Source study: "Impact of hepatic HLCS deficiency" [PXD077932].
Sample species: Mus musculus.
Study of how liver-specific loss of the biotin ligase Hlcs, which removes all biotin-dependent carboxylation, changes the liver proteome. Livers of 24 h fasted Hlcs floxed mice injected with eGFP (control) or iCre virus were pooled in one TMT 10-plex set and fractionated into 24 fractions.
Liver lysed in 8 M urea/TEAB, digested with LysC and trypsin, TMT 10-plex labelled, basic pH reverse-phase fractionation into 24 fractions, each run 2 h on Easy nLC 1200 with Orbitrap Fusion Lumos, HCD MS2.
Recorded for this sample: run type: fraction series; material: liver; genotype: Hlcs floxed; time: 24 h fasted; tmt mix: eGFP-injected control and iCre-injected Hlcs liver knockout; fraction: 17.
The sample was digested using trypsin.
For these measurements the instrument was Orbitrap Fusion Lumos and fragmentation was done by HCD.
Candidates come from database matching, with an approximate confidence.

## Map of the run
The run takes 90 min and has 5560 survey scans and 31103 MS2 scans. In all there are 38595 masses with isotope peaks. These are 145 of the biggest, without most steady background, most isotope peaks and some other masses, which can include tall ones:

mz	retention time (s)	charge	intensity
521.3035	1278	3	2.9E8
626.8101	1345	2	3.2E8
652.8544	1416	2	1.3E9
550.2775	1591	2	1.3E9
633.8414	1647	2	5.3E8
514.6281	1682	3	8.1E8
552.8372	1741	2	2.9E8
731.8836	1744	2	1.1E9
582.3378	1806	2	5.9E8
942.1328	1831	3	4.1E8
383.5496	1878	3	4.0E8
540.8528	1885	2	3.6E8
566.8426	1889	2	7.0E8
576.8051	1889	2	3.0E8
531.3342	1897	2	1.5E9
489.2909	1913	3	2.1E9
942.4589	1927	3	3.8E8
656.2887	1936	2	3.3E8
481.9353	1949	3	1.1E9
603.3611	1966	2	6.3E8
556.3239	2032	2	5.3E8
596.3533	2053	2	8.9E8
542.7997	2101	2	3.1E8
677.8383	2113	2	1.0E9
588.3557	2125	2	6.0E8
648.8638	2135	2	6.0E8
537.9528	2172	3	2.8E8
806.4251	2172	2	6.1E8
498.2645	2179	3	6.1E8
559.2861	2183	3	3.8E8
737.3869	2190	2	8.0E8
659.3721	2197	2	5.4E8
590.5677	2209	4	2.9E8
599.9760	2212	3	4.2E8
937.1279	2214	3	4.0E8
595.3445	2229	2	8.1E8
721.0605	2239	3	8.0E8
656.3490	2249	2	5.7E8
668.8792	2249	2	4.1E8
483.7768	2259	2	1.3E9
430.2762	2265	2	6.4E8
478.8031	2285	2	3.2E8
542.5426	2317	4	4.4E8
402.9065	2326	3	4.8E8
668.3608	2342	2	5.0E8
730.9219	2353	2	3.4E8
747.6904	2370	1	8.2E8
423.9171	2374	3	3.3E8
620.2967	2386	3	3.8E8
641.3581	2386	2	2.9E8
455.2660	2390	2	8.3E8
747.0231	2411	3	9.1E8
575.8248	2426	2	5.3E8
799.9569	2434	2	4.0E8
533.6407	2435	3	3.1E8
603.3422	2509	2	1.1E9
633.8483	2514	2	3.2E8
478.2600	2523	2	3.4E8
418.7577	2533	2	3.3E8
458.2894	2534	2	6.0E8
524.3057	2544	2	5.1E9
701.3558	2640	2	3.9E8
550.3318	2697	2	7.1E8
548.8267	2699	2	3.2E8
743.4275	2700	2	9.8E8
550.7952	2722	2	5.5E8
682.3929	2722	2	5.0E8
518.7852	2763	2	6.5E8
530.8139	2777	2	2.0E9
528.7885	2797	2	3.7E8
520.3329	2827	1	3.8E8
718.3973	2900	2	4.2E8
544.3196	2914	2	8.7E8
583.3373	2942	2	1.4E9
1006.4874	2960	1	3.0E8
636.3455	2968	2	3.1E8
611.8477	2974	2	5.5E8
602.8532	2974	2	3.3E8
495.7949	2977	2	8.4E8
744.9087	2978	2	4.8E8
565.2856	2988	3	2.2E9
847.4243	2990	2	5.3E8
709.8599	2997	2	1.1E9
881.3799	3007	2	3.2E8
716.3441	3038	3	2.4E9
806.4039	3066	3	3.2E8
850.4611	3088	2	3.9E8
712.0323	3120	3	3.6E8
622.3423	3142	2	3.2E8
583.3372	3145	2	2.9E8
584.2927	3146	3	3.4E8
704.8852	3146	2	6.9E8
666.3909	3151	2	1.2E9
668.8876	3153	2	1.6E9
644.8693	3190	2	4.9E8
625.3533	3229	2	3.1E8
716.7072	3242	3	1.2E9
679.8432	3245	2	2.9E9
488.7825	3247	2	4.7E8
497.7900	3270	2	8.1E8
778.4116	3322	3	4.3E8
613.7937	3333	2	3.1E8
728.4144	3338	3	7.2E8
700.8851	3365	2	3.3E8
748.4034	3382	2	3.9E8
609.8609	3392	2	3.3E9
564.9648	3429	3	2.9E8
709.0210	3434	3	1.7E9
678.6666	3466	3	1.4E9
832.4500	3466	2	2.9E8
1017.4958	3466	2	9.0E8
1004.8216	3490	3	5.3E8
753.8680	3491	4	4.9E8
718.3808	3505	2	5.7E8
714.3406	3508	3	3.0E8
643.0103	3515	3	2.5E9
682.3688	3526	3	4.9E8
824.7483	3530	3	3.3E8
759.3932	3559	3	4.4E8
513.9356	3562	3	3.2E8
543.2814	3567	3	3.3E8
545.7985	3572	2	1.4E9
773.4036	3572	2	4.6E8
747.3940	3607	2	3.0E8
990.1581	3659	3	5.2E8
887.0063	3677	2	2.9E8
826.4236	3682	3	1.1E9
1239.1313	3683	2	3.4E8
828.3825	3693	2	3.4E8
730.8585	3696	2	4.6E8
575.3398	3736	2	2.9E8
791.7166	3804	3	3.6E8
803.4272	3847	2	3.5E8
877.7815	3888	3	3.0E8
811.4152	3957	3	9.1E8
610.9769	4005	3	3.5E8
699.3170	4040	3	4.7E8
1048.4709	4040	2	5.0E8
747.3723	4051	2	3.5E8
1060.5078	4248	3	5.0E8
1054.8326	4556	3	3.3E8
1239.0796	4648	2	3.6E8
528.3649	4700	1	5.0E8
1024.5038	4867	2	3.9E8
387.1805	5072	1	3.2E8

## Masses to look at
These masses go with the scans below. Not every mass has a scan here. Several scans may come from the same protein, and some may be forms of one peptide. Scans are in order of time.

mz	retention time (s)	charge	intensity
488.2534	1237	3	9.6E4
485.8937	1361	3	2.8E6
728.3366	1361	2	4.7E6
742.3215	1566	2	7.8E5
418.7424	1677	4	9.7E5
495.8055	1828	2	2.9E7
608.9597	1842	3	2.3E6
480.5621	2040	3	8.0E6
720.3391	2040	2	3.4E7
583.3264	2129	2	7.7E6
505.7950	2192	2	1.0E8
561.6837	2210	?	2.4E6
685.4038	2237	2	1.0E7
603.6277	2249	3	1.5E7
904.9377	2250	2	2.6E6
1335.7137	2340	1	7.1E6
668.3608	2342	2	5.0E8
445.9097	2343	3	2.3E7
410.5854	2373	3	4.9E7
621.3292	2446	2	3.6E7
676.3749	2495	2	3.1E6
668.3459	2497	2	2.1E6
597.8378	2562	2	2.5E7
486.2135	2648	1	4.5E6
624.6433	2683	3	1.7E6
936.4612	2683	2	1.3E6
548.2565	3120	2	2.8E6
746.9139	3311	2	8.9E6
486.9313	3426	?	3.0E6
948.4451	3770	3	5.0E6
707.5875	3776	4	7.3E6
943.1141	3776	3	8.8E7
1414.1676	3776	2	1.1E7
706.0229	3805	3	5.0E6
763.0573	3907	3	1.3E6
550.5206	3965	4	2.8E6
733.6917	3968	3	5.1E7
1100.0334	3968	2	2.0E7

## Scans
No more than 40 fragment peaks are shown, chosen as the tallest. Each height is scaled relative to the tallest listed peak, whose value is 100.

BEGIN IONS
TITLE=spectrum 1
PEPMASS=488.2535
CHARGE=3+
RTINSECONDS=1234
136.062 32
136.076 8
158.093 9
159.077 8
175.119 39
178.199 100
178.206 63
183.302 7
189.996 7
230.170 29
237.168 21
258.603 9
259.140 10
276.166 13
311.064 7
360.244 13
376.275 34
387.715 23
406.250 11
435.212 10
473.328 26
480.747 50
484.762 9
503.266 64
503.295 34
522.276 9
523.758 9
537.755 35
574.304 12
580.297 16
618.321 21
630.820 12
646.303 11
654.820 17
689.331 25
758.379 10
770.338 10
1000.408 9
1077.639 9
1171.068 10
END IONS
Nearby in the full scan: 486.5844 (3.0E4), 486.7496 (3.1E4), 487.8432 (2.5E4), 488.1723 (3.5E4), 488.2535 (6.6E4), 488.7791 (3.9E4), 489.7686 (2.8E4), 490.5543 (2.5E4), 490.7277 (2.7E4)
Rank 1: (tmt)-GTN(deam)ADRDNLTR 98%
Matched peaks:
175.119	y_1 +R
276.166	y_2 +T
503.295	y_4 +NL
618.321	y_5 +D
387.715	y_6++ +R
480.747	y_8++ +AD
503.266	b_3 +(tmt)-GTN(deam)
574.304	b_4 +A
689.331	b_5 +D
537.755	b_8++ +RDN
158.093	y_1-NH3
259.140	y_2-NH3
360.244	a_2
230.170	whole tag

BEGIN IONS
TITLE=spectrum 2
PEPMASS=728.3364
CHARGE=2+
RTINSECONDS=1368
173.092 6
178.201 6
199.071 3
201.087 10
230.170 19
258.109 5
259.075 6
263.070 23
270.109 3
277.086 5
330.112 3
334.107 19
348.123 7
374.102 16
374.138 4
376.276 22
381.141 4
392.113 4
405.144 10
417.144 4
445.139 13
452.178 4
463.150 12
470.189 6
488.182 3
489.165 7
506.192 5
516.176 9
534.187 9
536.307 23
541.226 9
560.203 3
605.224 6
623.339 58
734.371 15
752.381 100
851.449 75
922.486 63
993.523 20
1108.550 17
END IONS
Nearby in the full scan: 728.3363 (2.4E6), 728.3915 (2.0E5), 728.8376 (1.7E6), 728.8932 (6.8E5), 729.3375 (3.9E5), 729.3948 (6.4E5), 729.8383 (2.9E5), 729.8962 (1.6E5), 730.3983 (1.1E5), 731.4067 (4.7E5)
Rank 1: AEM(ox)DAAVESC(cam)K(tmt) 99%
Matched peaks:
376.276	y_1 +K(tmt)
536.307	y_2 +C(cam)
623.339	y_3 +S
752.381	y_4 +E
851.449	y_5 +V
922.486	y_6 +A
993.523	y_7 +A
1108.550	y_8 +D
201.087	b_2 +AE
348.123	b_3 +M(ox)
463.150	b_4 +D
534.187	b_5 +A
605.224	b_6 +A
734.371	y_4-H2O
330.112	b_3-H2O
445.139	b_4-H2O
470.189	b_5-CH4SO
516.176	b_5-H2O
541.226	b_6-CH4SO
173.092	a_2
506.192	a_5
258.109	internal-DAA
259.075	internal-EM(ox)-H2O
263.070	internal-M(ox)D
277.086	internal-EM(ox)
334.107	internal-M(ox)DA
374.102	internal-EM(ox)D-H2O
392.113	internal-EM(ox)D
405.144	internal-M(ox)DAA
230.170	whole tag

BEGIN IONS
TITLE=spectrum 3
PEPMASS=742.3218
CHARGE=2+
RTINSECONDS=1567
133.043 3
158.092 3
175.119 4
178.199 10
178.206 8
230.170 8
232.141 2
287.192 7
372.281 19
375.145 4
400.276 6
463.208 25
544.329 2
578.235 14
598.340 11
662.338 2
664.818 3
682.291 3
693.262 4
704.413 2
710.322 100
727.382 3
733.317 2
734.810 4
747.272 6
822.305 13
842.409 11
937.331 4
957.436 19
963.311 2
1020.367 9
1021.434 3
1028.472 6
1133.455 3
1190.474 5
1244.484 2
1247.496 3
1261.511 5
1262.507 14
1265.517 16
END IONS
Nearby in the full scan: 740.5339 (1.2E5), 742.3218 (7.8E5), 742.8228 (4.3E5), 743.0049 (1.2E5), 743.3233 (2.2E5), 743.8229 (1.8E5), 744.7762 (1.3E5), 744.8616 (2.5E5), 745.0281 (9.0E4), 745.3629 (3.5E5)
Rank 1: (tmt)-GIM(ox)DEDDAC(cam)GR 99%
Matched peaks:
175.119	y_1 +R
232.141	y_2 +G
463.208	y_4 +AC(cam)
578.235	y_5 +D
693.262	y_6 +D
822.305	y_7 +E
937.331	y_8 +D
287.192	b_1 +(tmt)-G
400.276	b_2 +I
662.338	b_4 +M(ox)D
1021.434	b_7 +EDD
158.092	y_1-NH3
375.145	y_3-NH3
1020.367	y_9-CH4SO
1133.455	y_10-CH4SO
598.340	b_4-CH4SO
727.382	b_5-CH4SO
842.409	b_6-CH4SO
957.436	b_7-CH4SO
1028.472	b_8-CH4SO
372.281	a_2
710.322	prec-CH4SO++
733.317	prec-H2O++
133.043	immonium C(cam)
230.170	whole tag

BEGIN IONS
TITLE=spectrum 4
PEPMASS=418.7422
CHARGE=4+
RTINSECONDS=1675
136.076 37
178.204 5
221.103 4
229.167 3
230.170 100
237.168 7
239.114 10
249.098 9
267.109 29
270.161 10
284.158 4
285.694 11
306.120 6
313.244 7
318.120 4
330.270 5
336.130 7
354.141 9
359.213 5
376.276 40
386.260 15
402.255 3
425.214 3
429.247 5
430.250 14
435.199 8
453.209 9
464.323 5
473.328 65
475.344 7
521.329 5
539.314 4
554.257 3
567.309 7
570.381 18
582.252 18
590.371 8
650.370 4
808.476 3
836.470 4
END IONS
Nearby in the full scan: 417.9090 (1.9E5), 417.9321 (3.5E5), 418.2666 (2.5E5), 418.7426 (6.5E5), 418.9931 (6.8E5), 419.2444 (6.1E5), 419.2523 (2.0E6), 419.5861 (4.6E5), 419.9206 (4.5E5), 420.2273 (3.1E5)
Rank 1: HESVEYK(tmt)PPK(tmt) 99%
Matched peaks:
376.276	y_1 +K(tmt)
473.328	y_2 +P
237.168	y_2++
570.381	y_3 +P
285.694	y_3++
464.323	y_4++ +K(tmt)
267.109	b_2 +HE
354.141	b_3 +S
453.209	b_4 +V
582.252	b_5 +E
249.098	b_2-H2O
336.130	b_3-H2O
435.199	b_4-H2O
239.114	a_2
425.214	a_4
554.257	a_5
521.329	internal-YK(tmt)
650.370	internal-EYK(tmt)
136.076	immonium Y
230.170	whole tag

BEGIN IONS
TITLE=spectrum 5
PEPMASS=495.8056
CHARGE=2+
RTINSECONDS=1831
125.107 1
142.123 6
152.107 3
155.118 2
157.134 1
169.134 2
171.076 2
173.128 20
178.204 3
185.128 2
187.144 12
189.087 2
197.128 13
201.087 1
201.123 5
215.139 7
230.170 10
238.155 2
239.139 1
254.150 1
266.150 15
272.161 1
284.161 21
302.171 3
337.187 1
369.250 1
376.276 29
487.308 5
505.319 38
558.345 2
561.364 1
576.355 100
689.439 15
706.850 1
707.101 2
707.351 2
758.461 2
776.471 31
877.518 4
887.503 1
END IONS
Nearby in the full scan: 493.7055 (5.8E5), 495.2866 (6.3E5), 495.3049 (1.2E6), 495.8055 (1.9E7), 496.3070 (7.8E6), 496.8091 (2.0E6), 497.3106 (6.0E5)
Rank 1: LTSIAEK(tmt) 98%
Matched peaks:
376.276	y_1 +K(tmt)
505.319	y_2 +E
576.355	y_3 +A
689.439	y_4 +I
776.471	y_5 +S
877.518	y_6 +T
215.139	b_2 +LT
302.171	b_3 +S
487.308	y_2-H2O
558.345	y_3-H2O
758.461	y_5-H2O
197.128	b_2-H2O
284.161	b_3-H2O
187.144	a_2
157.134	internal-IA-CO
171.076	internal-TS-H2O
173.128	internal-SI-CO
185.128	internal-IA
189.087	internal-TS
201.087	internal-AE
201.123	internal-SI
254.150	internal-SIA-H2O
272.161	internal-SIA
230.170	whole tag

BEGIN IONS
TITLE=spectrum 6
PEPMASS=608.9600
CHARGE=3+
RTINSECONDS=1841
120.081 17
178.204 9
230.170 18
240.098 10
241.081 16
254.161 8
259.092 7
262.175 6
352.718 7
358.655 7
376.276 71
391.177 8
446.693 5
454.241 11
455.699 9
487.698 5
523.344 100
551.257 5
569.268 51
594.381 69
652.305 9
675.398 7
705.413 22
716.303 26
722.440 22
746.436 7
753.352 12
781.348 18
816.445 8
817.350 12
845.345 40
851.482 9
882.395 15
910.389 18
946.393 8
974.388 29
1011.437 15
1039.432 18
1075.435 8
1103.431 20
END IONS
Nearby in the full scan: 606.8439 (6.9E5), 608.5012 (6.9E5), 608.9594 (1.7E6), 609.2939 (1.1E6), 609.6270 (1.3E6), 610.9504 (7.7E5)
Rank 1: RPAEDM(ox)EEEQAFK(tmt) 99%
Matched peaks:
376.276	y_1 +K(tmt)
523.344	y_2 +F
262.175	y_2++
594.381	y_3 +A
722.440	y_4 +Q
851.482	y_5 +E
254.161	b_2 +RP
454.241	b_4 +AE
569.268	b_5 +D
716.303	b_6 +M(ox)
358.655	b_6++
845.345	b_7 +E
974.388	b_8 +E
487.698	b_8++
1103.431	b_9 +E
705.413	y_4-NH3
551.257	b_5-H2O
652.305	b_6-CH4SO
781.348	b_7-CH4SO
910.389	b_8-CH4SO
1039.432	b_9-CH4SO
817.350	a_7
946.393	a_8
1075.435	a_9
241.081	internal-EE-H2O
259.092	internal-EE
120.081	immonium F
230.170	whole tag

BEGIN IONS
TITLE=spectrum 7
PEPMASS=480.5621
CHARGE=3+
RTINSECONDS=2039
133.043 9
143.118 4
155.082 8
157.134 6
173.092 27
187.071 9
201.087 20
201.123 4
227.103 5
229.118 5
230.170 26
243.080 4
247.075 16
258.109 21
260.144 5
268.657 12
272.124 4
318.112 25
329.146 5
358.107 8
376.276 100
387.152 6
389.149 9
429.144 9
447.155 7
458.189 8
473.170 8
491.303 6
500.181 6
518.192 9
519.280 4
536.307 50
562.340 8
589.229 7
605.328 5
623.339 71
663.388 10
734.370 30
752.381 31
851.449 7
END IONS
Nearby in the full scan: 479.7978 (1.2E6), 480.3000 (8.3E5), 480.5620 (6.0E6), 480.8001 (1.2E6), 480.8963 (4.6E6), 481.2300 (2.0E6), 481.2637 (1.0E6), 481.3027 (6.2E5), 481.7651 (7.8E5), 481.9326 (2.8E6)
Against scan 2, this peptide measures about 15.99 Da lighter. Recurring here: that scan's b_2, y_1, y_2, y_3, y_4 and y_5. Shifted by that mass: scan 2's b_4 to 447.155, b_5 to 518.192, b_6 to 589.229.
Rank 1: AEMDAAVESC(cam)K(tmt) 99%
Matched peaks:
376.276	y_1 +K(tmt)
536.307	y_2 +C(cam)
268.657	y_2++
623.339	y_3 +S
752.381	y_4 +E
851.449	y_5 +V
201.087	b_2 +AE
447.155	b_4 +MD
518.192	b_5 +A
589.229	b_6 +A
519.280	y_2-NH3
260.144	y_2-NH3++
605.328	y_3-H2O
734.370	y_4-H2O
429.144	b_4-H2O
500.181	b_5-H2O
173.092	a_2
187.071	internal-DA
201.123	internal-VE-CO
229.118	internal-VE
247.075	internal-MD
258.109	internal-DAA
318.112	internal-MDA
389.149	internal-MDAA
133.043	immonium C(cam)
230.170	whole tag

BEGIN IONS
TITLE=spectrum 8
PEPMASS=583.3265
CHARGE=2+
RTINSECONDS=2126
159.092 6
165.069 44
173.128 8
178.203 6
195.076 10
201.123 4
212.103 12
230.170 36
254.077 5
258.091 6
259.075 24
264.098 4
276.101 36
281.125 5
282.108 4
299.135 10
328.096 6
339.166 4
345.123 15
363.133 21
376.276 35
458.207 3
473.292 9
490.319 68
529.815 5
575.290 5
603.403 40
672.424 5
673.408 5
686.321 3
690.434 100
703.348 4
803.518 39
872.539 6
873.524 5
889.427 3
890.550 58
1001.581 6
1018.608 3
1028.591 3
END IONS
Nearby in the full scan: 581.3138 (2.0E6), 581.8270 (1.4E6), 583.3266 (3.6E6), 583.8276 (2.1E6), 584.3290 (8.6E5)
Rank 1: M(ox)QSLSLNK(tmt) 99%
Matched peaks:
376.276	y_1 +K(tmt)
490.319	y_2 +N
603.403	y_3 +L
690.434	y_4 +S
803.518	y_5 +L
890.550	y_6 +S
1018.608	y_7 +Q
276.101	b_2 +M(ox)Q
363.133	b_3 +S
473.292	y_2-NH3
672.424	y_4-H2O
673.408	y_4-NH3
872.539	y_6-H2O
873.524	y_6-NH3
1001.581	y_7-NH3
212.103	b_2-CH4SO
258.091	b_2-H2O
259.075	b_2-NH3
299.135	b_3-CH4SO
345.123	b_3-H2O
458.207	b_4-H2O
173.128	internal-SL-CO
201.123	internal-SL
230.170	whole tag

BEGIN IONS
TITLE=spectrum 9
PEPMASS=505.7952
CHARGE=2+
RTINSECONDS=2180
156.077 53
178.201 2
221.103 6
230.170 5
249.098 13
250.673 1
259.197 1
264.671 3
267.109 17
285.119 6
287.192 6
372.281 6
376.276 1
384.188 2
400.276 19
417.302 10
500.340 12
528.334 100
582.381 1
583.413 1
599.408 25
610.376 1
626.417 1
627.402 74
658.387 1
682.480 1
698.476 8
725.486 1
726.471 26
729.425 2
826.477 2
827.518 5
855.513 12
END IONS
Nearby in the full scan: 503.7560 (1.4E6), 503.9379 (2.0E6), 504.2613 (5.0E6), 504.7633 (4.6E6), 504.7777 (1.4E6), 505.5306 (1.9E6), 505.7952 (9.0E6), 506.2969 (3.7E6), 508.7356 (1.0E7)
Rank 1: (tmt)-GLQVVEH 99%
Matched peaks:
156.077	y_1 +H
285.119	y_2 +E
384.188	y_3 +V
287.192	b_1 +(tmt)-G
400.276	b_2 +L
528.334	b_3 +Q
627.402	b_4 +V
726.471	b_5 +V
855.513	b_6 +E
267.109	y_2-H2O
610.376	b_4-NH3
259.197	a_1
372.281	a_2
500.340	a_3
599.408	a_4
698.476	a_5
827.518	a_6
230.170	whole tag

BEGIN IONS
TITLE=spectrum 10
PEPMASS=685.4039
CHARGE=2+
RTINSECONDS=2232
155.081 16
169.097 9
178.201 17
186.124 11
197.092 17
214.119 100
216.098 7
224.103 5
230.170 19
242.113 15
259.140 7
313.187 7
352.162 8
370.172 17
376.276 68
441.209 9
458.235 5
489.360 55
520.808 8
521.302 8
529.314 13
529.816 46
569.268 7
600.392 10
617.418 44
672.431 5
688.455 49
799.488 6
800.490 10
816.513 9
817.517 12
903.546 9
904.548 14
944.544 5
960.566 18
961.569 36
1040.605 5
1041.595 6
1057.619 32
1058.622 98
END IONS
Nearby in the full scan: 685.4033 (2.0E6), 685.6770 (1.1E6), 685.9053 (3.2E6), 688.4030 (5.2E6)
Rank 1: VNVPGSQAQLK(tmt) 99%
Matched peaks:
376.276	y_1 +K(tmt)
489.360	y_2 +L
617.418	y_3 +Q
688.455	y_4 +A
816.513	y_5 +Q
903.546	y_6 +S
960.566	y_7 +G
1057.619	y_8 +P
529.314	y_8++
214.119	b_2 +VN
313.187	b_3 +V
600.392	y_3-NH3
799.488	y_5-NH3
197.092	b_2-NH3
186.124	a_2
155.081	internal-PG
216.098	internal-SQ
224.103	internal-PGS-H2O
242.113	internal-PGS
370.172	internal-PGSQ
441.209	internal-PGSQA
569.268	internal-PGSQAQ
230.170	whole tag

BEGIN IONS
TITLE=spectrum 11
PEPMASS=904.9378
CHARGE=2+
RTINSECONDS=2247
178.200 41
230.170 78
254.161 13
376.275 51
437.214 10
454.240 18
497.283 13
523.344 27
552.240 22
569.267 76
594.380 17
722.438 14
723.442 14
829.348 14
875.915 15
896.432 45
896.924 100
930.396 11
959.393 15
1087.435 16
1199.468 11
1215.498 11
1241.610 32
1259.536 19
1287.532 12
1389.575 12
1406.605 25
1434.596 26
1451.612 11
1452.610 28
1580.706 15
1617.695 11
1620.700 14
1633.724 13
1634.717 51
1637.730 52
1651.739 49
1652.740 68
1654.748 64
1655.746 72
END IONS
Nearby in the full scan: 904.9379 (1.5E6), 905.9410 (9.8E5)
Compared with scan 6, the neutral mass is about 16.00 Da lighter. Recurring here: that scan's b_2, b_4, b_5, y_1, y_2, y_3 and y_4. Shifted by that mass: scan 6's b_7 to 829.348, b_9 to 1087.435.
Rank 1: RPAEDMEEEQAFK(tmt) 99%
Matched peaks:
376.275	y_1 +K(tmt)
523.344	y_2 +F
594.380	y_3 +A
722.438	y_4 +Q
254.161	b_2 +RP
454.240	b_4 +AE
569.267	b_5 +D
829.348	b_7 +ME
1087.435	b_9 +EE
1215.498	b_10 +Q
437.214	b_4-NH3
552.240	b_5-NH3
896.432	prec-NH3++
230.170	whole tag

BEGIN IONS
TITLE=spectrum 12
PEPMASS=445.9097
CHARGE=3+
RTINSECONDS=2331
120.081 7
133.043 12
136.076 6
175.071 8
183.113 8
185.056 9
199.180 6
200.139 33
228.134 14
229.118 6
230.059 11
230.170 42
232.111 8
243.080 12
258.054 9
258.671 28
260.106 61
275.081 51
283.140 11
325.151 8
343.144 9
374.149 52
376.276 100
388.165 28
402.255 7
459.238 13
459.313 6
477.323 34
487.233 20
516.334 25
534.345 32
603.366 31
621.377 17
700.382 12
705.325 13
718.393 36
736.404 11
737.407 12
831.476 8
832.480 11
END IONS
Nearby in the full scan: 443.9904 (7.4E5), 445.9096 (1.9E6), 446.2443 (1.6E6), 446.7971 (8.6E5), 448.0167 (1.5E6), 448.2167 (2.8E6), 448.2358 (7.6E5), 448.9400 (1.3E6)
Rank 1: VC(cam)NLIDSGTK(tmt) 99%
Matched peaks:
376.276	y_1 +K(tmt)
477.323	y_2 +T
534.345	y_3 +G
621.377	y_4 +S
736.404	y_5 +D
260.106	b_2 +VC(cam)
374.149	b_3 +N
487.233	b_4 +L
459.313	y_2-H2O
516.334	y_3-H2O
258.671	y_3-H2O++
603.366	y_4-H2O
718.393	y_5-H2O
831.476	y_6-H2O
232.111	a_2
459.238	a_4
200.139	internal-NL-CO
228.134	internal-NL
229.118	internal-ID
275.081	internal-C(cam)N
388.165	internal-C(cam)NL
133.043	immonium C(cam)
230.170	whole tag

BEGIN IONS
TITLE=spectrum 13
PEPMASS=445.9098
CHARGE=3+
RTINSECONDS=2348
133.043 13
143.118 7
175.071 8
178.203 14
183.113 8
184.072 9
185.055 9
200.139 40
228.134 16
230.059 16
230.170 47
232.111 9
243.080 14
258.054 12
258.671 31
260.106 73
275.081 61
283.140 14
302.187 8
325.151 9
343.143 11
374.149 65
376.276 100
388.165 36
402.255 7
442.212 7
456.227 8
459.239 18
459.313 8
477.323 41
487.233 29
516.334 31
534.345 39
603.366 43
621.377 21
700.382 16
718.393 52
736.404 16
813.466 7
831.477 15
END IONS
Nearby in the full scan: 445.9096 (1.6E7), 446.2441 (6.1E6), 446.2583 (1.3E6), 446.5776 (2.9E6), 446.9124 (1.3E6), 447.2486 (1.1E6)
Same precursor as scan 12 and at about the same time. Recurring here: scan 12's b_2, b_3, b_4, y_1, y_2, y_3, y_4 and y_5.
Rank 1: VC(cam)NLIDSGTK(tmt) 99%
Matched peaks:
376.276	y_1 +K(tmt)
477.323	y_2 +T
534.345	y_3 +G
621.377	y_4 +S
736.404	y_5 +D
260.106	b_2 +VC(cam)
374.149	b_3 +N
487.233	b_4 +L
459.313	y_2-H2O
516.334	y_3-H2O
258.671	y_3-H2O++
603.366	y_4-H2O
302.187	y_4-H2O++
718.393	y_5-H2O
831.477	y_6-H2O
232.111	a_2
459.239	a_4
200.139	internal-NL-CO
228.134	internal-NL
275.081	internal-C(cam)N
388.165	internal-C(cam)NL
133.043	immonium C(cam)
230.170	whole tag

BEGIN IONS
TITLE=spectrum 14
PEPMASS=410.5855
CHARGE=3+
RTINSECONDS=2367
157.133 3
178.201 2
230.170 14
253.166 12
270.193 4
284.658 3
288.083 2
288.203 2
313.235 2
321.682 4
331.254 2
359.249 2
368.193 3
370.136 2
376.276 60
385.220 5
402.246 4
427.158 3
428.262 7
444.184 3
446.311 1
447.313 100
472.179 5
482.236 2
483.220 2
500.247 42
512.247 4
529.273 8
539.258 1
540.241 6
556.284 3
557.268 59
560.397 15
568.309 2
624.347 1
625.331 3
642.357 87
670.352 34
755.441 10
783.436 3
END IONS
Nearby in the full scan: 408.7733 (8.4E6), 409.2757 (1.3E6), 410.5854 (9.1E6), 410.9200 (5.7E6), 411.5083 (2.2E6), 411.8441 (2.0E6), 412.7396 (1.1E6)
Rank 1: no reliable match

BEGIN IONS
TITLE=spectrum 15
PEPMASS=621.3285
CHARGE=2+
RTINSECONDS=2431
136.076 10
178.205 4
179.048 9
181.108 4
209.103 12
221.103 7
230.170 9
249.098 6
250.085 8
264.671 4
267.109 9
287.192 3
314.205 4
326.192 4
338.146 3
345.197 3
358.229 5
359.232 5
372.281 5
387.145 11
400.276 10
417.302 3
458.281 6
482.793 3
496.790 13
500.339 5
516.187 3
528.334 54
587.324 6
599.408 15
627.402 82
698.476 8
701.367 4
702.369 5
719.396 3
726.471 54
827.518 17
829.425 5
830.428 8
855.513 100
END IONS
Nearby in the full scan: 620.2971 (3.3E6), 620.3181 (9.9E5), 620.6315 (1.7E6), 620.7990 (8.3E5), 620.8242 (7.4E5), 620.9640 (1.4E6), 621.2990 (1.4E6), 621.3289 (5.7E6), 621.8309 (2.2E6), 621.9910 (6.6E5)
Relative to scan 9, the neutral mass is about 231.07 Da heavier. Recurring here: that scan's b_1, b_2, b_3, b_4, b_5 and b_6. Moved by the same mass: scan 9's y_1 to 387.145 (y_3 here), y_2 to 516.187 (y_4 here).
Rank 1: (tmt)-GLQVVEHAC(cam) 99%
Matched peaks:
179.048	y_1 +C(cam)
250.085	y_2 +A
387.145	y_3 +H
516.187	y_4 +E
287.192	b_1 +(tmt)-G
400.276	b_2 +L
528.334	b_3 +Q
627.402	b_4 +V
726.471	b_5 +V
855.513	b_6 +E
496.790	b_7++ +H
372.281	a_2
500.339	a_3
599.408	a_4
698.476	a_5
827.518	a_6
181.108	internal-HA-CO
209.103	internal-HA
249.098	internal-EH-H2O
267.109	internal-EH
338.146	internal-EHA
230.170	whole tag

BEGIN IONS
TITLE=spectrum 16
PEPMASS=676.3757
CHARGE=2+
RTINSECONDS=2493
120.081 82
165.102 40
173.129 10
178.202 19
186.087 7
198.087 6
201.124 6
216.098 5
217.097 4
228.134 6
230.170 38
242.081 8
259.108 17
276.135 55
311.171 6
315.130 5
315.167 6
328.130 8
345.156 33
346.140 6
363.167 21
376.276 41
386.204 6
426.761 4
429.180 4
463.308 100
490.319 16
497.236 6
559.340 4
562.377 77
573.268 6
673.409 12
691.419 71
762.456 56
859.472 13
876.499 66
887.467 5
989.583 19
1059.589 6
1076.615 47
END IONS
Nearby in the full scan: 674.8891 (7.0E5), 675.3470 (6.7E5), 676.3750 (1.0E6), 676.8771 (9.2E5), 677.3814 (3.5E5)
Rank 1: FQSLNAEVSK(tmt) 99%
Matched peaks:
376.276	y_1 +K(tmt)
463.308	y_2 +S
562.377	y_3 +V
691.419	y_4 +E
762.456	y_5 +A
876.499	y_6 +N
989.583	y_7 +L
1076.615	y_8 +S
276.135	b_2 +FQ
363.167	b_3 +S
673.409	y_4-H2O
859.472	y_6-NH3
1059.589	y_8-NH3
259.108	b_2-NH3
345.156	b_3-H2O
346.140	b_3-NH3
573.268	b_5-NH3
173.129	internal-SL-CO
186.087	internal-NA
198.087	internal-QS-H2O
201.124	internal-SL
216.098	internal-QS
228.134	internal-LN
315.130	internal-NAE
315.167	internal-SLN
386.204	internal-SLNA
120.081	immonium F
230.170	whole tag

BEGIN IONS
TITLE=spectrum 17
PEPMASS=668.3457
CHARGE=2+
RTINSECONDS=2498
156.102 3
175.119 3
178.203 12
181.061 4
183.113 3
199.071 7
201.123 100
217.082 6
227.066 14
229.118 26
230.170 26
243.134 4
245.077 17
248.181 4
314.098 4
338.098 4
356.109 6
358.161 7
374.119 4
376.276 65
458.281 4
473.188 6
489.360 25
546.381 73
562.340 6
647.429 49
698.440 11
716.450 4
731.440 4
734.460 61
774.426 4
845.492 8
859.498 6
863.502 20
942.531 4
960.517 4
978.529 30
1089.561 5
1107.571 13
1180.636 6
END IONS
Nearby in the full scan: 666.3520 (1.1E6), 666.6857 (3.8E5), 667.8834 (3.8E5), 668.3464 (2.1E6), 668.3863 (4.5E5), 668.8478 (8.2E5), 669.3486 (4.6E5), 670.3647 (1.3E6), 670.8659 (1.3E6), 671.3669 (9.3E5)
Rank 1: DIEDESTGLK(tmt) 99%
Matched peaks:
376.276	y_1 +K(tmt)
489.360	y_2 +L
546.381	y_3 +G
647.429	y_4 +T
734.460	y_5 +S
863.502	y_6 +E
978.529	y_7 +D
1107.571	y_8 +E
229.118	b_2 +DI
358.161	b_3 +E
473.188	b_4 +D
716.450	y_5-H2O
845.492	y_6-H2O
960.517	y_7-H2O
1089.561	y_8-H2O
201.123	a_2
199.071	internal-ES-H2O
217.082	internal-ES
227.066	internal-ED-H2O
243.134	internal-IE
245.077	internal-ED
356.109	internal-EDE-H2O
374.119	internal-EDE
230.170	whole tag

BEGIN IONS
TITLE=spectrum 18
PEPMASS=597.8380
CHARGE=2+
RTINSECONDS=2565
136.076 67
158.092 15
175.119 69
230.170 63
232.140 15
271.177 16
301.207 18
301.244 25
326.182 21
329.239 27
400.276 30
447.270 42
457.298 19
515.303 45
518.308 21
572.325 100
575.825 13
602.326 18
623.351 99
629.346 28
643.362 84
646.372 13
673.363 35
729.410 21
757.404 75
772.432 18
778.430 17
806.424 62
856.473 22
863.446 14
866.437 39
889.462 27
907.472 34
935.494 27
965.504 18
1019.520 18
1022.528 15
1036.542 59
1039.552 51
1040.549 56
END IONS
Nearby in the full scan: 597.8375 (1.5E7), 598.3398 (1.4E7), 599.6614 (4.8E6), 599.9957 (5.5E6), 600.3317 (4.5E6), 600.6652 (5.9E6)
Rank 1: (tmt)-VQDAYTLR 99%
Matched peaks:
175.119	y_1 +R
623.351	y_5
866.437	y_7 +QD
329.239	b_1 +(tmt)-V
457.298	b_2 +Q
572.325	b_3 +D
643.362	b_4 +A
806.424	b_5 +Y
907.472	b_6 +T
158.092	y_1-NH3
271.177	y_2-NH3
889.462	b_6-H2O
301.244	a_1
778.430	a_5
136.076	immonium Y
230.170	whole tag

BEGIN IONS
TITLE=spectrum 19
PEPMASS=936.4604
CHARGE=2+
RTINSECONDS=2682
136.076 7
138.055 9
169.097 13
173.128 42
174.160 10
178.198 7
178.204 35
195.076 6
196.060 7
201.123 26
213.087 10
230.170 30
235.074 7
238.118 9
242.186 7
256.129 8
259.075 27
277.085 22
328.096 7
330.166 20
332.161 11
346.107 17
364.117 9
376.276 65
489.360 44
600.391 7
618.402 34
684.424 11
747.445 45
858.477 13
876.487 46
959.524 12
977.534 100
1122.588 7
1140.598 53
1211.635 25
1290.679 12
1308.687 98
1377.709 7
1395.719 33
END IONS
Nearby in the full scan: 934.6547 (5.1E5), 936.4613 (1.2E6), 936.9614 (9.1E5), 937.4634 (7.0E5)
Rank 1: TVEM(ox)SPAYTEEELK(tmt) 99%
Matched peaks:
376.276	y_1 +K(tmt)
489.360	y_2 +L
618.402	y_3 +E
747.445	y_4 +E
876.487	y_5 +E
977.534	y_6 +T
1140.598	y_7 +Y
1211.635	y_8 +A
1308.687	y_9 +P
1395.719	y_10 +S
201.123	b_2 +TV
330.166	b_3 +E
600.391	y_3-H2O
858.477	y_5-H2O
959.524	y_6-H2O
1122.588	y_7-H2O
1290.679	y_9-H2O
1377.709	y_10-H2O
173.128	a_2
169.097	internal-PA
235.074	internal-M(ox)S
238.118	internal-SPA-H2O
256.129	internal-SPA
259.075	internal-EM(ox)-H2O
277.085	internal-EM(ox)
332.161	internal-PAY
346.107	internal-EM(ox)S-H2O
364.117	internal-EM(ox)S
136.076	immonium Y
230.170	whole tag

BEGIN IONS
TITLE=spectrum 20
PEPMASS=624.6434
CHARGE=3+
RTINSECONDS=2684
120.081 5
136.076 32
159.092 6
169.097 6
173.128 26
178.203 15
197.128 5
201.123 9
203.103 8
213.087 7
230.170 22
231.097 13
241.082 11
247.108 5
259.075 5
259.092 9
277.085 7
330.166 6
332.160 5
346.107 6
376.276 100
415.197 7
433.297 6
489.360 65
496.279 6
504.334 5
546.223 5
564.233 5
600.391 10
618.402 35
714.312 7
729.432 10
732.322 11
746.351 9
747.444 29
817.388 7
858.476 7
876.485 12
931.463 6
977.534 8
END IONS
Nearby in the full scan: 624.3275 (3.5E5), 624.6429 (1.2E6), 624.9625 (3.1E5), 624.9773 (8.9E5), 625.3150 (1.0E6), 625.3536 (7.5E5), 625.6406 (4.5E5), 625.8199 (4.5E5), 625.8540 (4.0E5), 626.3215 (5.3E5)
Same neutral mass as scan 19, in a different charge state and at about the same time. The peaks in common include scan 19's b_2, b_3, y_1, y_2, y_3, y_4, y_5 and y_6.
Rank 1: TVEM(ox)SPAYTEEELK(tmt) 99%
Matched peaks:
376.276	y_1 +K(tmt)
489.360	y_2 +L
618.402	y_3 +E
747.444	y_4 +E
876.485	y_5 +E
977.534	y_6 +T
201.123	b_2 +TV
330.166	b_3 +E
564.233	b_5 +M(ox)S
732.322	b_7 +PA
600.391	y_3-H2O
729.432	y_4-H2O
858.476	y_5-H2O
546.223	b_5-H2O
714.312	b_7-H2O
173.128	a_2
169.097	internal-PA
203.103	internal-TE-CO
213.087	internal-TE-H2O
231.097	internal-TE
241.082	internal-EE-H2O
259.075	internal-EM(ox)-H2O
259.092	internal-EE
277.085	internal-EM(ox)
332.160	internal-PAY
136.076	immonium Y
230.170	whole tag

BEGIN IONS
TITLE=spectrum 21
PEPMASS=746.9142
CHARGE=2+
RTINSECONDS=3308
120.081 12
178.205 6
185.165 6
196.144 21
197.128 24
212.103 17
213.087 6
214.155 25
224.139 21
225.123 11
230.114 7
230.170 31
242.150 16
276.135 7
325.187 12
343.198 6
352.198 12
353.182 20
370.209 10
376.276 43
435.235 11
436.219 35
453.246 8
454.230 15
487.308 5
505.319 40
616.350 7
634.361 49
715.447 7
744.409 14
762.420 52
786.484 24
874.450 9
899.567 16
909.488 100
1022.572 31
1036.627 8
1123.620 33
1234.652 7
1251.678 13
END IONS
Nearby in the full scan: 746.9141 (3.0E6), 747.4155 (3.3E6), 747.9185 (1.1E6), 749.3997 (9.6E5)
Rank 1: QLQTLFQEEK(tmt) 99%
Matched peaks:
376.276	y_1 +K(tmt)
505.319	y_2 +E
634.361	y_3 +E
762.420	y_4 +Q
909.488	y_5 +F
1022.572	y_6 +L
1123.620	y_7 +T
1251.678	y_8 +Q
242.150	b_2 +QL
370.209	b_3 +Q
487.308	y_2-H2O
616.350	y_3-H2O
744.409	y_4-H2O
1234.652	y_8-NH3
224.139	b_2-H2O
225.123	b_2-NH3
352.198	b_3-H2O
353.182	b_3-NH3
453.246	b_4-H2O
454.230	b_4-NH3
214.155	a_2
212.103	internal-QT-H2O
230.114	internal-QT
276.135	internal-FQ
325.187	internal-LQT-H2O
343.198	internal-LQT
120.081	immonium F
230.170	whole tag

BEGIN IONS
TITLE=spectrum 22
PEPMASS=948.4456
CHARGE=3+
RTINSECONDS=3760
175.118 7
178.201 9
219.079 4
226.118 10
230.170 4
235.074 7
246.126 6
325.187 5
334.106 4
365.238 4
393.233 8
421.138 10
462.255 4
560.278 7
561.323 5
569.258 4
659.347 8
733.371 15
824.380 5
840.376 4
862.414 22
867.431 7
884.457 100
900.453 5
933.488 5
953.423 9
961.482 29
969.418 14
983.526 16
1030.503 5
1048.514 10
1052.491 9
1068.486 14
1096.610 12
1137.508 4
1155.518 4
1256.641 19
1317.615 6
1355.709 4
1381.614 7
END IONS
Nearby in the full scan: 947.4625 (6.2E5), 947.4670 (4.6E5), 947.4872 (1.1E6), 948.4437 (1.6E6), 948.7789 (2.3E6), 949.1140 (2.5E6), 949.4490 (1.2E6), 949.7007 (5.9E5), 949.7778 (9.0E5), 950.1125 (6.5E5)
Rank 1: no confident match

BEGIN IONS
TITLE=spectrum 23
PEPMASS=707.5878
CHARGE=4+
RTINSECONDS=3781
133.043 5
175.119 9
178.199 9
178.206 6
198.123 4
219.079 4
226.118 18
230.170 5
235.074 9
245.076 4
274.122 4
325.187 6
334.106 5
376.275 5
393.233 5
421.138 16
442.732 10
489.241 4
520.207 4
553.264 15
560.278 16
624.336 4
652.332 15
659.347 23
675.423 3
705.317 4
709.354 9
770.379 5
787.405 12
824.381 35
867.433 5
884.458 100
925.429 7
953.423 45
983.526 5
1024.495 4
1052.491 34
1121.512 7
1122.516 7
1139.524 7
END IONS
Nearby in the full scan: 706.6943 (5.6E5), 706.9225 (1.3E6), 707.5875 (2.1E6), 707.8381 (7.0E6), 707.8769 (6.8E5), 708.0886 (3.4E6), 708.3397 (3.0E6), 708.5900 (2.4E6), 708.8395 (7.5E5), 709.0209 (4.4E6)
Rank 1: (tmt)-YC(cam)VGDEVSM(ox)ADVC(cam)LVPQVANAER 99%
Matched peaks:
175.119	y_1 +R
489.241	y_4 +NAE
560.278	y_5 +A
659.347	y_6 +V
787.405	y_7 +Q
884.458	y_8 +P
442.732	y_8++
983.526	y_9 +V
393.233	b_1 +(tmt)-Y
553.264	b_2 +C(cam)
652.332	b_3 +V
709.354	b_4 +G
824.381	b_5 +D
953.423	b_6 +E
1052.491	b_7 +V
1139.524	b_8 +S
770.379	y_7-NH3
867.433	y_8-NH3
1121.512	b_8-H2O
624.336	a_3
925.429	a_6
1024.495	a_7
198.123	internal-PQ-CO
219.079	internal-M(ox)A
226.118	internal-PQ
235.074	internal-SM(ox)
245.076	internal-DE
274.122	internal-C(cam)L
325.187	internal-VPQ
334.106	internal-M(ox)AD
421.138	internal-SM(ox)AD
133.043	immonium C(cam)
230.170	whole tag
1122.516	b_8-H2O M+1

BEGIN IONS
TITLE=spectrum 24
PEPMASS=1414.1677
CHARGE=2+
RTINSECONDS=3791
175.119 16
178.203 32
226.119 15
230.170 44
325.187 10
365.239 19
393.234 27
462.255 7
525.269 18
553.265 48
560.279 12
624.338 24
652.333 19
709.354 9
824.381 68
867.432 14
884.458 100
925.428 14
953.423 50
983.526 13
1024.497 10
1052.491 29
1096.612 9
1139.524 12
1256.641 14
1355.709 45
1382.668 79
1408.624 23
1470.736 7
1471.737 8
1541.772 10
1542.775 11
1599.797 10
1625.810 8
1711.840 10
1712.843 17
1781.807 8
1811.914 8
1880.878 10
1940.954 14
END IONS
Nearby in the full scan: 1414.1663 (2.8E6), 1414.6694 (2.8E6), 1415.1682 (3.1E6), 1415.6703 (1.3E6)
The same neutral mass as scan 23, in a different charge state and at about the same time. Recurring here: scan 23's b_5, b_6, b_7, b_8, y_1, y_5, y_8 and y_9.
Rank 1: (tmt)-YC(cam)VGDEVSM(ox)ADVC(cam)LVPQVANAER 99%
Matched peaks:
175.119	y_1 +R
560.279	y_5
884.458	y_8 +PQV
983.526	y_9 +V
1096.612	y_10 +L
1256.641	y_11 +C(cam)
1355.709	y_12 +V
1470.736	y_13 +D
1541.772	y_14 +A
393.234	b_1 +(tmt)-Y
553.265	b_2 +C(cam)
652.333	b_3 +V
709.354	b_4 +G
824.381	b_5 +D
953.423	b_6 +E
1052.491	b_7 +V
1139.524	b_8 +S
867.432	y_8-NH3
1711.840	y_16-CH4SO
1408.624	b_11-CH4SO
365.239	a_1
525.269	a_2
624.338	a_3
925.428	a_6
1024.497	a_7
226.119	internal-PQ
325.187	internal-VPQ
230.170	whole tag
1471.737	y_13 M+1
1542.775	y_14 M+1
1712.843	y_16-CH4SO M+1

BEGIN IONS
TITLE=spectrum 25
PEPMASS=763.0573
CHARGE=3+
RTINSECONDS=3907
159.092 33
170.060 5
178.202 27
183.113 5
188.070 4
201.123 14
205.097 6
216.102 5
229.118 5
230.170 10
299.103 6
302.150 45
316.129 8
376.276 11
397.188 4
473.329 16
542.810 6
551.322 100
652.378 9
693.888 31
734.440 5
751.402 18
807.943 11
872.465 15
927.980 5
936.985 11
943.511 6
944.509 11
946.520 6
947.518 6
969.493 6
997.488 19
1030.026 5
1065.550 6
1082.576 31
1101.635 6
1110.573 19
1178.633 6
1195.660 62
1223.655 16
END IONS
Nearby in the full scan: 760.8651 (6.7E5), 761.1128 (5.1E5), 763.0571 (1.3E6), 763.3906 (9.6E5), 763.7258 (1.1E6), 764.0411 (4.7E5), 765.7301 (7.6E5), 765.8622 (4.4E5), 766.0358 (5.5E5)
Rank 1: EVWEELDGLDPNRFNPK(tmt) 99%
Matched peaks:
376.276	y_1 +K(tmt)
473.329	y_2 +P
734.440	y_4 +FN
1101.635	y_7 +PNR
551.322	y_7++
693.888	y_10++ +GLD
751.402	y_11++ +D
807.943	y_12++ +L
872.465	y_13++ +E
936.985	y_14++ +E
1030.026	y_15++ +W
229.118	b_2 +EV
542.810	y_7-NH3++
927.980	y_14-H2O++
397.188	b_3-H2O
201.123	a_2
316.129	internal-WE
159.092	immonium W
230.170	whole tag

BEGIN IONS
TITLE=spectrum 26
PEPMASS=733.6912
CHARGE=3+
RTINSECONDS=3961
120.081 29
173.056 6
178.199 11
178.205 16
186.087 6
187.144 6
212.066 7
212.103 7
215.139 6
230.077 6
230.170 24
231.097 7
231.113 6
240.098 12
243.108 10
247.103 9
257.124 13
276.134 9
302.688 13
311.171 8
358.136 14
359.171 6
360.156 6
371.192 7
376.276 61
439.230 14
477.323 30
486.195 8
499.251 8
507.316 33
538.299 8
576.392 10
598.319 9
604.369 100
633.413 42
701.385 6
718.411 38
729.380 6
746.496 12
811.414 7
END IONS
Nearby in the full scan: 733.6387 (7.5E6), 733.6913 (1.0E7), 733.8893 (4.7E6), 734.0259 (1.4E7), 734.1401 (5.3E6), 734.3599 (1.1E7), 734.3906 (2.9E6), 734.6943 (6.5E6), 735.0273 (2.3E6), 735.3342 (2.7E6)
Rank 1: DGGQQFTEEFQTLNPMK(tmt) 99%
Matched peaks:
376.276	y_1 +K(tmt)
507.316	y_2 +M
604.369	y_3 +P
302.688	y_3++
718.411	y_4 +N
173.056	b_2 +DG
230.077	b_3 +G
358.136	b_4 +Q
486.195	b_5 +Q
701.385	y_4-NH3
212.066	b_3-H2O
186.087	internal-GQ
187.144	internal-TL-CO
212.103	internal-NP
215.139	internal-TL
231.097	internal-TE
243.108	internal-GGQ
257.124	internal-QQ
276.134	internal-QF
120.081	immonium F
230.170	whole tag

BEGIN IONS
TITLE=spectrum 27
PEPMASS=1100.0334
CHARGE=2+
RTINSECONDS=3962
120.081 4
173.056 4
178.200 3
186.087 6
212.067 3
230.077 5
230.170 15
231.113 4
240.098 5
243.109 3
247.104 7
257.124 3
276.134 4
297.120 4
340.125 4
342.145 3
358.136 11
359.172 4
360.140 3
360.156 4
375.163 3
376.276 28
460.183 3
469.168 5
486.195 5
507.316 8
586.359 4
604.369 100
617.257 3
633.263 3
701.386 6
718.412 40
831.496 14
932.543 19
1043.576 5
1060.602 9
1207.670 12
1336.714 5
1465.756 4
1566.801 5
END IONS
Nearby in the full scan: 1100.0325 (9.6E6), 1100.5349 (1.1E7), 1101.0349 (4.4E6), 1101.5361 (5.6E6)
The same neutral mass as scan 26, at another charge and at about the same time. Recurring here: that scan's b_2, b_3, b_4, b_5, y_1, y_2, y_3 and y_4.
Rank 1: DGGQQFTEEFQTLNPMK(tmt) 99%
Matched peaks:
376.276	y_1 +K(tmt)
507.316	y_2 +M
604.369	y_3 +P
718.412	y_4 +N
831.496	y_5 +L
932.543	y_6 +T
1060.602	y_7 +Q
1207.670	y_8 +F
1336.714	y_9 +E
1465.756	y_10 +E
1566.801	y_11 +T
173.056	b_2 +DG
230.077	b_3 +G
358.136	b_4 +Q
486.195	b_5 +Q
633.263	b_6 +F
586.359	y_3-H2O
701.386	y_4-NH3
1043.576	y_7-NH3
212.067	b_3-H2O
340.125	b_4-H2O
469.168	b_5-NH3
186.087	internal-GQ
243.109	internal-GGQ
257.124	internal-QQ
276.134	internal-QF
360.140	internal-TEE
120.081	immonium F
230.170	whole tag

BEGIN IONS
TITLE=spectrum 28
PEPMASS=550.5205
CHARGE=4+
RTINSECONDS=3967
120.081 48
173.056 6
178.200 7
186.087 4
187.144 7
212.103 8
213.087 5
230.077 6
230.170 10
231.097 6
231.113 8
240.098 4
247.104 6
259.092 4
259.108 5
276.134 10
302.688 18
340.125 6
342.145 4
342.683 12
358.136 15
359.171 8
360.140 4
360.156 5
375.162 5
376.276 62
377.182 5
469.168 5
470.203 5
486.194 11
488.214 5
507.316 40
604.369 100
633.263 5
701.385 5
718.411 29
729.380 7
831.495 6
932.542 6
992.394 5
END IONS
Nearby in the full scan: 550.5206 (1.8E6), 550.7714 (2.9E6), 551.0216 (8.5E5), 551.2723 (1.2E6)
Same neutral mass as scan 27, at another charge and at about the same time. The peaks in common include scan 27's b_5, b_6, y_1, y_2, y_3, y_4, y_5 and y_6.
Rank 1: DGGQQFTEEFQTLNPMK(tmt) 99%
Matched peaks:
376.276	y_1 +K(tmt)
507.316	y_2 +M
604.369	y_3 +P
302.688	y_3++
718.411	y_4 +N
831.495	y_5 +L
932.542	y_6 +T
173.056	b_2 +DG
230.077	b_3 +G
358.136	b_4 +Q
486.194	b_5 +Q
633.263	b_6 +F
992.394	b_9 +TEE
701.385	y_4-NH3
340.125	b_4-H2O
469.168	b_5-NH3
186.087	internal-GQ
212.103	internal-NP
213.087	internal-TE-H2O
231.097	internal-TE
259.092	internal-EE
276.134	internal-QF
359.171	internal-QFT-H2O
360.140	internal-TEE
377.182	internal-QFT
120.081	immonium F
230.170	whole tag

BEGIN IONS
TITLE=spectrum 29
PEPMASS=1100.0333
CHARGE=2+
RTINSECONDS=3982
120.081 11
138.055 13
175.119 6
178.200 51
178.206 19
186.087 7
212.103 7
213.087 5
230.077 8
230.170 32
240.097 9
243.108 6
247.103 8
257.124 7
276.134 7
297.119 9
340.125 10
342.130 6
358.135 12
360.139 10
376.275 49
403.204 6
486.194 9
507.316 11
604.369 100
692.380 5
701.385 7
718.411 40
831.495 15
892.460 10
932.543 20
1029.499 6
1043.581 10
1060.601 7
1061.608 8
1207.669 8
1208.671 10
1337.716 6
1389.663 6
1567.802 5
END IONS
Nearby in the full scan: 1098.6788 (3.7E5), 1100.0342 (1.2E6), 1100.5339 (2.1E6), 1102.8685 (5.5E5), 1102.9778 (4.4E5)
The same precursor as scan 27 and at about the same time. Shared peaks include scan 27's y_1, y_2, y_3, y_4, y_5, y_6, y_7 and y_8.
Rank 1: DGGQQFTEEFQTLNPMK(tmt) 99%
Matched peaks:
376.275	y_1 +K(tmt)
507.316	y_2 +M
604.369	y_3 +P
718.411	y_4 +N
831.495	y_5 +L
932.543	y_6 +T
1060.601	y_7 +Q
1207.669	y_8 +F
230.077	b_3 +DGG
358.135	b_4 +Q
486.194	b_5 +Q
701.385	y_4-NH3
1043.581	y_7-NH3
340.125	b_4-H2O
186.087	internal-GQ
212.103	internal-NP
243.108	internal-GGQ
257.124	internal-QQ
276.134	internal-QF
342.130	internal-TEE-H2O
360.139	internal-TEE
120.081	immonium F
230.170	whole tag
1061.608	y_7 M+1
1208.671	y_8 M+1

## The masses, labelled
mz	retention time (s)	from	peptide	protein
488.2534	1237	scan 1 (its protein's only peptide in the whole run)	(tmt)-GTN(deam)ADRDNLTR	Casp6 (rests on one peptide)
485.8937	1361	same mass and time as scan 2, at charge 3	AEM(ox)DAAVESC(cam)K(tmt)	Aldh6a1
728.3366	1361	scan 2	AEM(ox)DAAVESC(cam)K(tmt)	Aldh6a1
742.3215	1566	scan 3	(tmt)-GIM(ox)DEDDAC(cam)GR	Jup
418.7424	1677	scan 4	HESVEYK(tmt)PPK(tmt)	Usp15
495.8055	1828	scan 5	LTSIAEK(tmt)	Hal (or a close relative)
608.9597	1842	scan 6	RPAEDM(ox)EEEQAFK(tmt)	Hnrnpk
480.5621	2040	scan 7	AEMDAAVESC(cam)K(tmt)	Aldh6a1
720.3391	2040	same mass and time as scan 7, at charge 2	AEMDAAVESC(cam)K(tmt)	Aldh6a1
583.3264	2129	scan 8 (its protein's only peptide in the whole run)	M(ox)QSLSLNK(tmt)	Pdap1 (rests on one peptide)
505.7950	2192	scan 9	(tmt)-GLQVVEH	Aldh6a1
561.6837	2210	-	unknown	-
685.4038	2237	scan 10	VNVPGSQAQLK(tmt)	Nucb1
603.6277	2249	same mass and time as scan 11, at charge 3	RPAEDMEEEQAFK(tmt)	Hnrnpk
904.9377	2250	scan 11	RPAEDMEEEQAFK(tmt)	Hnrnpk
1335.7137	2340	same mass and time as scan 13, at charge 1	VC(cam)NLIDSGTK(tmt)	Aldh6a1
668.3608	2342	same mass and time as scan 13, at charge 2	VC(cam)NLIDSGTK(tmt)	Aldh6a1
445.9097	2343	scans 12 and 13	VC(cam)NLIDSGTK(tmt)	Aldh6a1
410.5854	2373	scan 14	unknown	-
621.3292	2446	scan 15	(tmt)-GLQVVEHAC(cam)	Aldh6a1
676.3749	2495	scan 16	FQSLNAEVSK(tmt)	Serpinb1a
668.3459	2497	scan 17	DIEDESTGLK(tmt)	Serpinb1a (or a close relative)
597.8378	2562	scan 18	(tmt)-VQDAYTLR	Hal
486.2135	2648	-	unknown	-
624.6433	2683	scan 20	TVEM(ox)SPAYTEEELK(tmt)	Nucb1
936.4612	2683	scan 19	TVEM(ox)SPAYTEEELK(tmt)	Nucb1
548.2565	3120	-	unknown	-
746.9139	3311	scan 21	QLQTLFQEEK(tmt)	Uggt1
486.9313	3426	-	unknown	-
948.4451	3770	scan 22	unknown	-
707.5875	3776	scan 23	(tmt)-YC(cam)VGDEVSM(ox)ADVC(cam)LVPQVANAER	Gstz1
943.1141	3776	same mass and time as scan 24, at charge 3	(tmt)-YC(cam)VGDEVSM(ox)ADVC(cam)LVPQVANAER	Gstz1
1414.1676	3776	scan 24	(tmt)-YC(cam)VGDEVSM(ox)ADVC(cam)LVPQVANAER	Gstz1
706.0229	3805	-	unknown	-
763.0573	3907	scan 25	EVWEELDGLDPNRFNPK(tmt)	Nucb1
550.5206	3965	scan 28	DGGQQFTEEFQTLNPMK(tmt)	Gstz1
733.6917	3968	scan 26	DGGQQFTEEFQTLNPMK(tmt)	Gstz1
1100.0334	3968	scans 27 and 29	DGGQQFTEEFQTLNPMK(tmt)	Gstz1

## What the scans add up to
- Scans 2, 7, 9, 12, 13 and 15: 4 peptides of Methylmalonate-semialdehyde/malonate-semialdehyde dehydrogenase [acylating], mitochondrial (Aldh6a1, Q9EQ20). These scans cover residues 77-87, 141-149 and 367-376 of its 535 residues.
- Scans 5 and 18: 2 peptides of Histidine ammonia-lyase (Hal, P35492). These scans cover residues 138-144 and 391-398 of its 657 residues. 1 of the peptides could also come from a close relative.
- Scans 10, 19, 20 and 25: 3 peptides of Nucleobindin-1 (Nucb1, Q02819). These scans cover residues 218-245 and 334-347 of its 459 residues.
- Scans 16 and 17: 2 peptides of Leukocyte elastase inhibitor A (Serpinb1a, Q9D154). These scans cover residues 70-79 and 235-244 of its 379 residues. 1 of the peptides could also come from a close relative.
- Scans 23, 24, 26, 27, 28 and 29: 2 peptides of Maleylacetoacetate isomerase (Gstz1, Q9WVL0). These scans cover residues 41-57 and 153-175 of its 216 residues.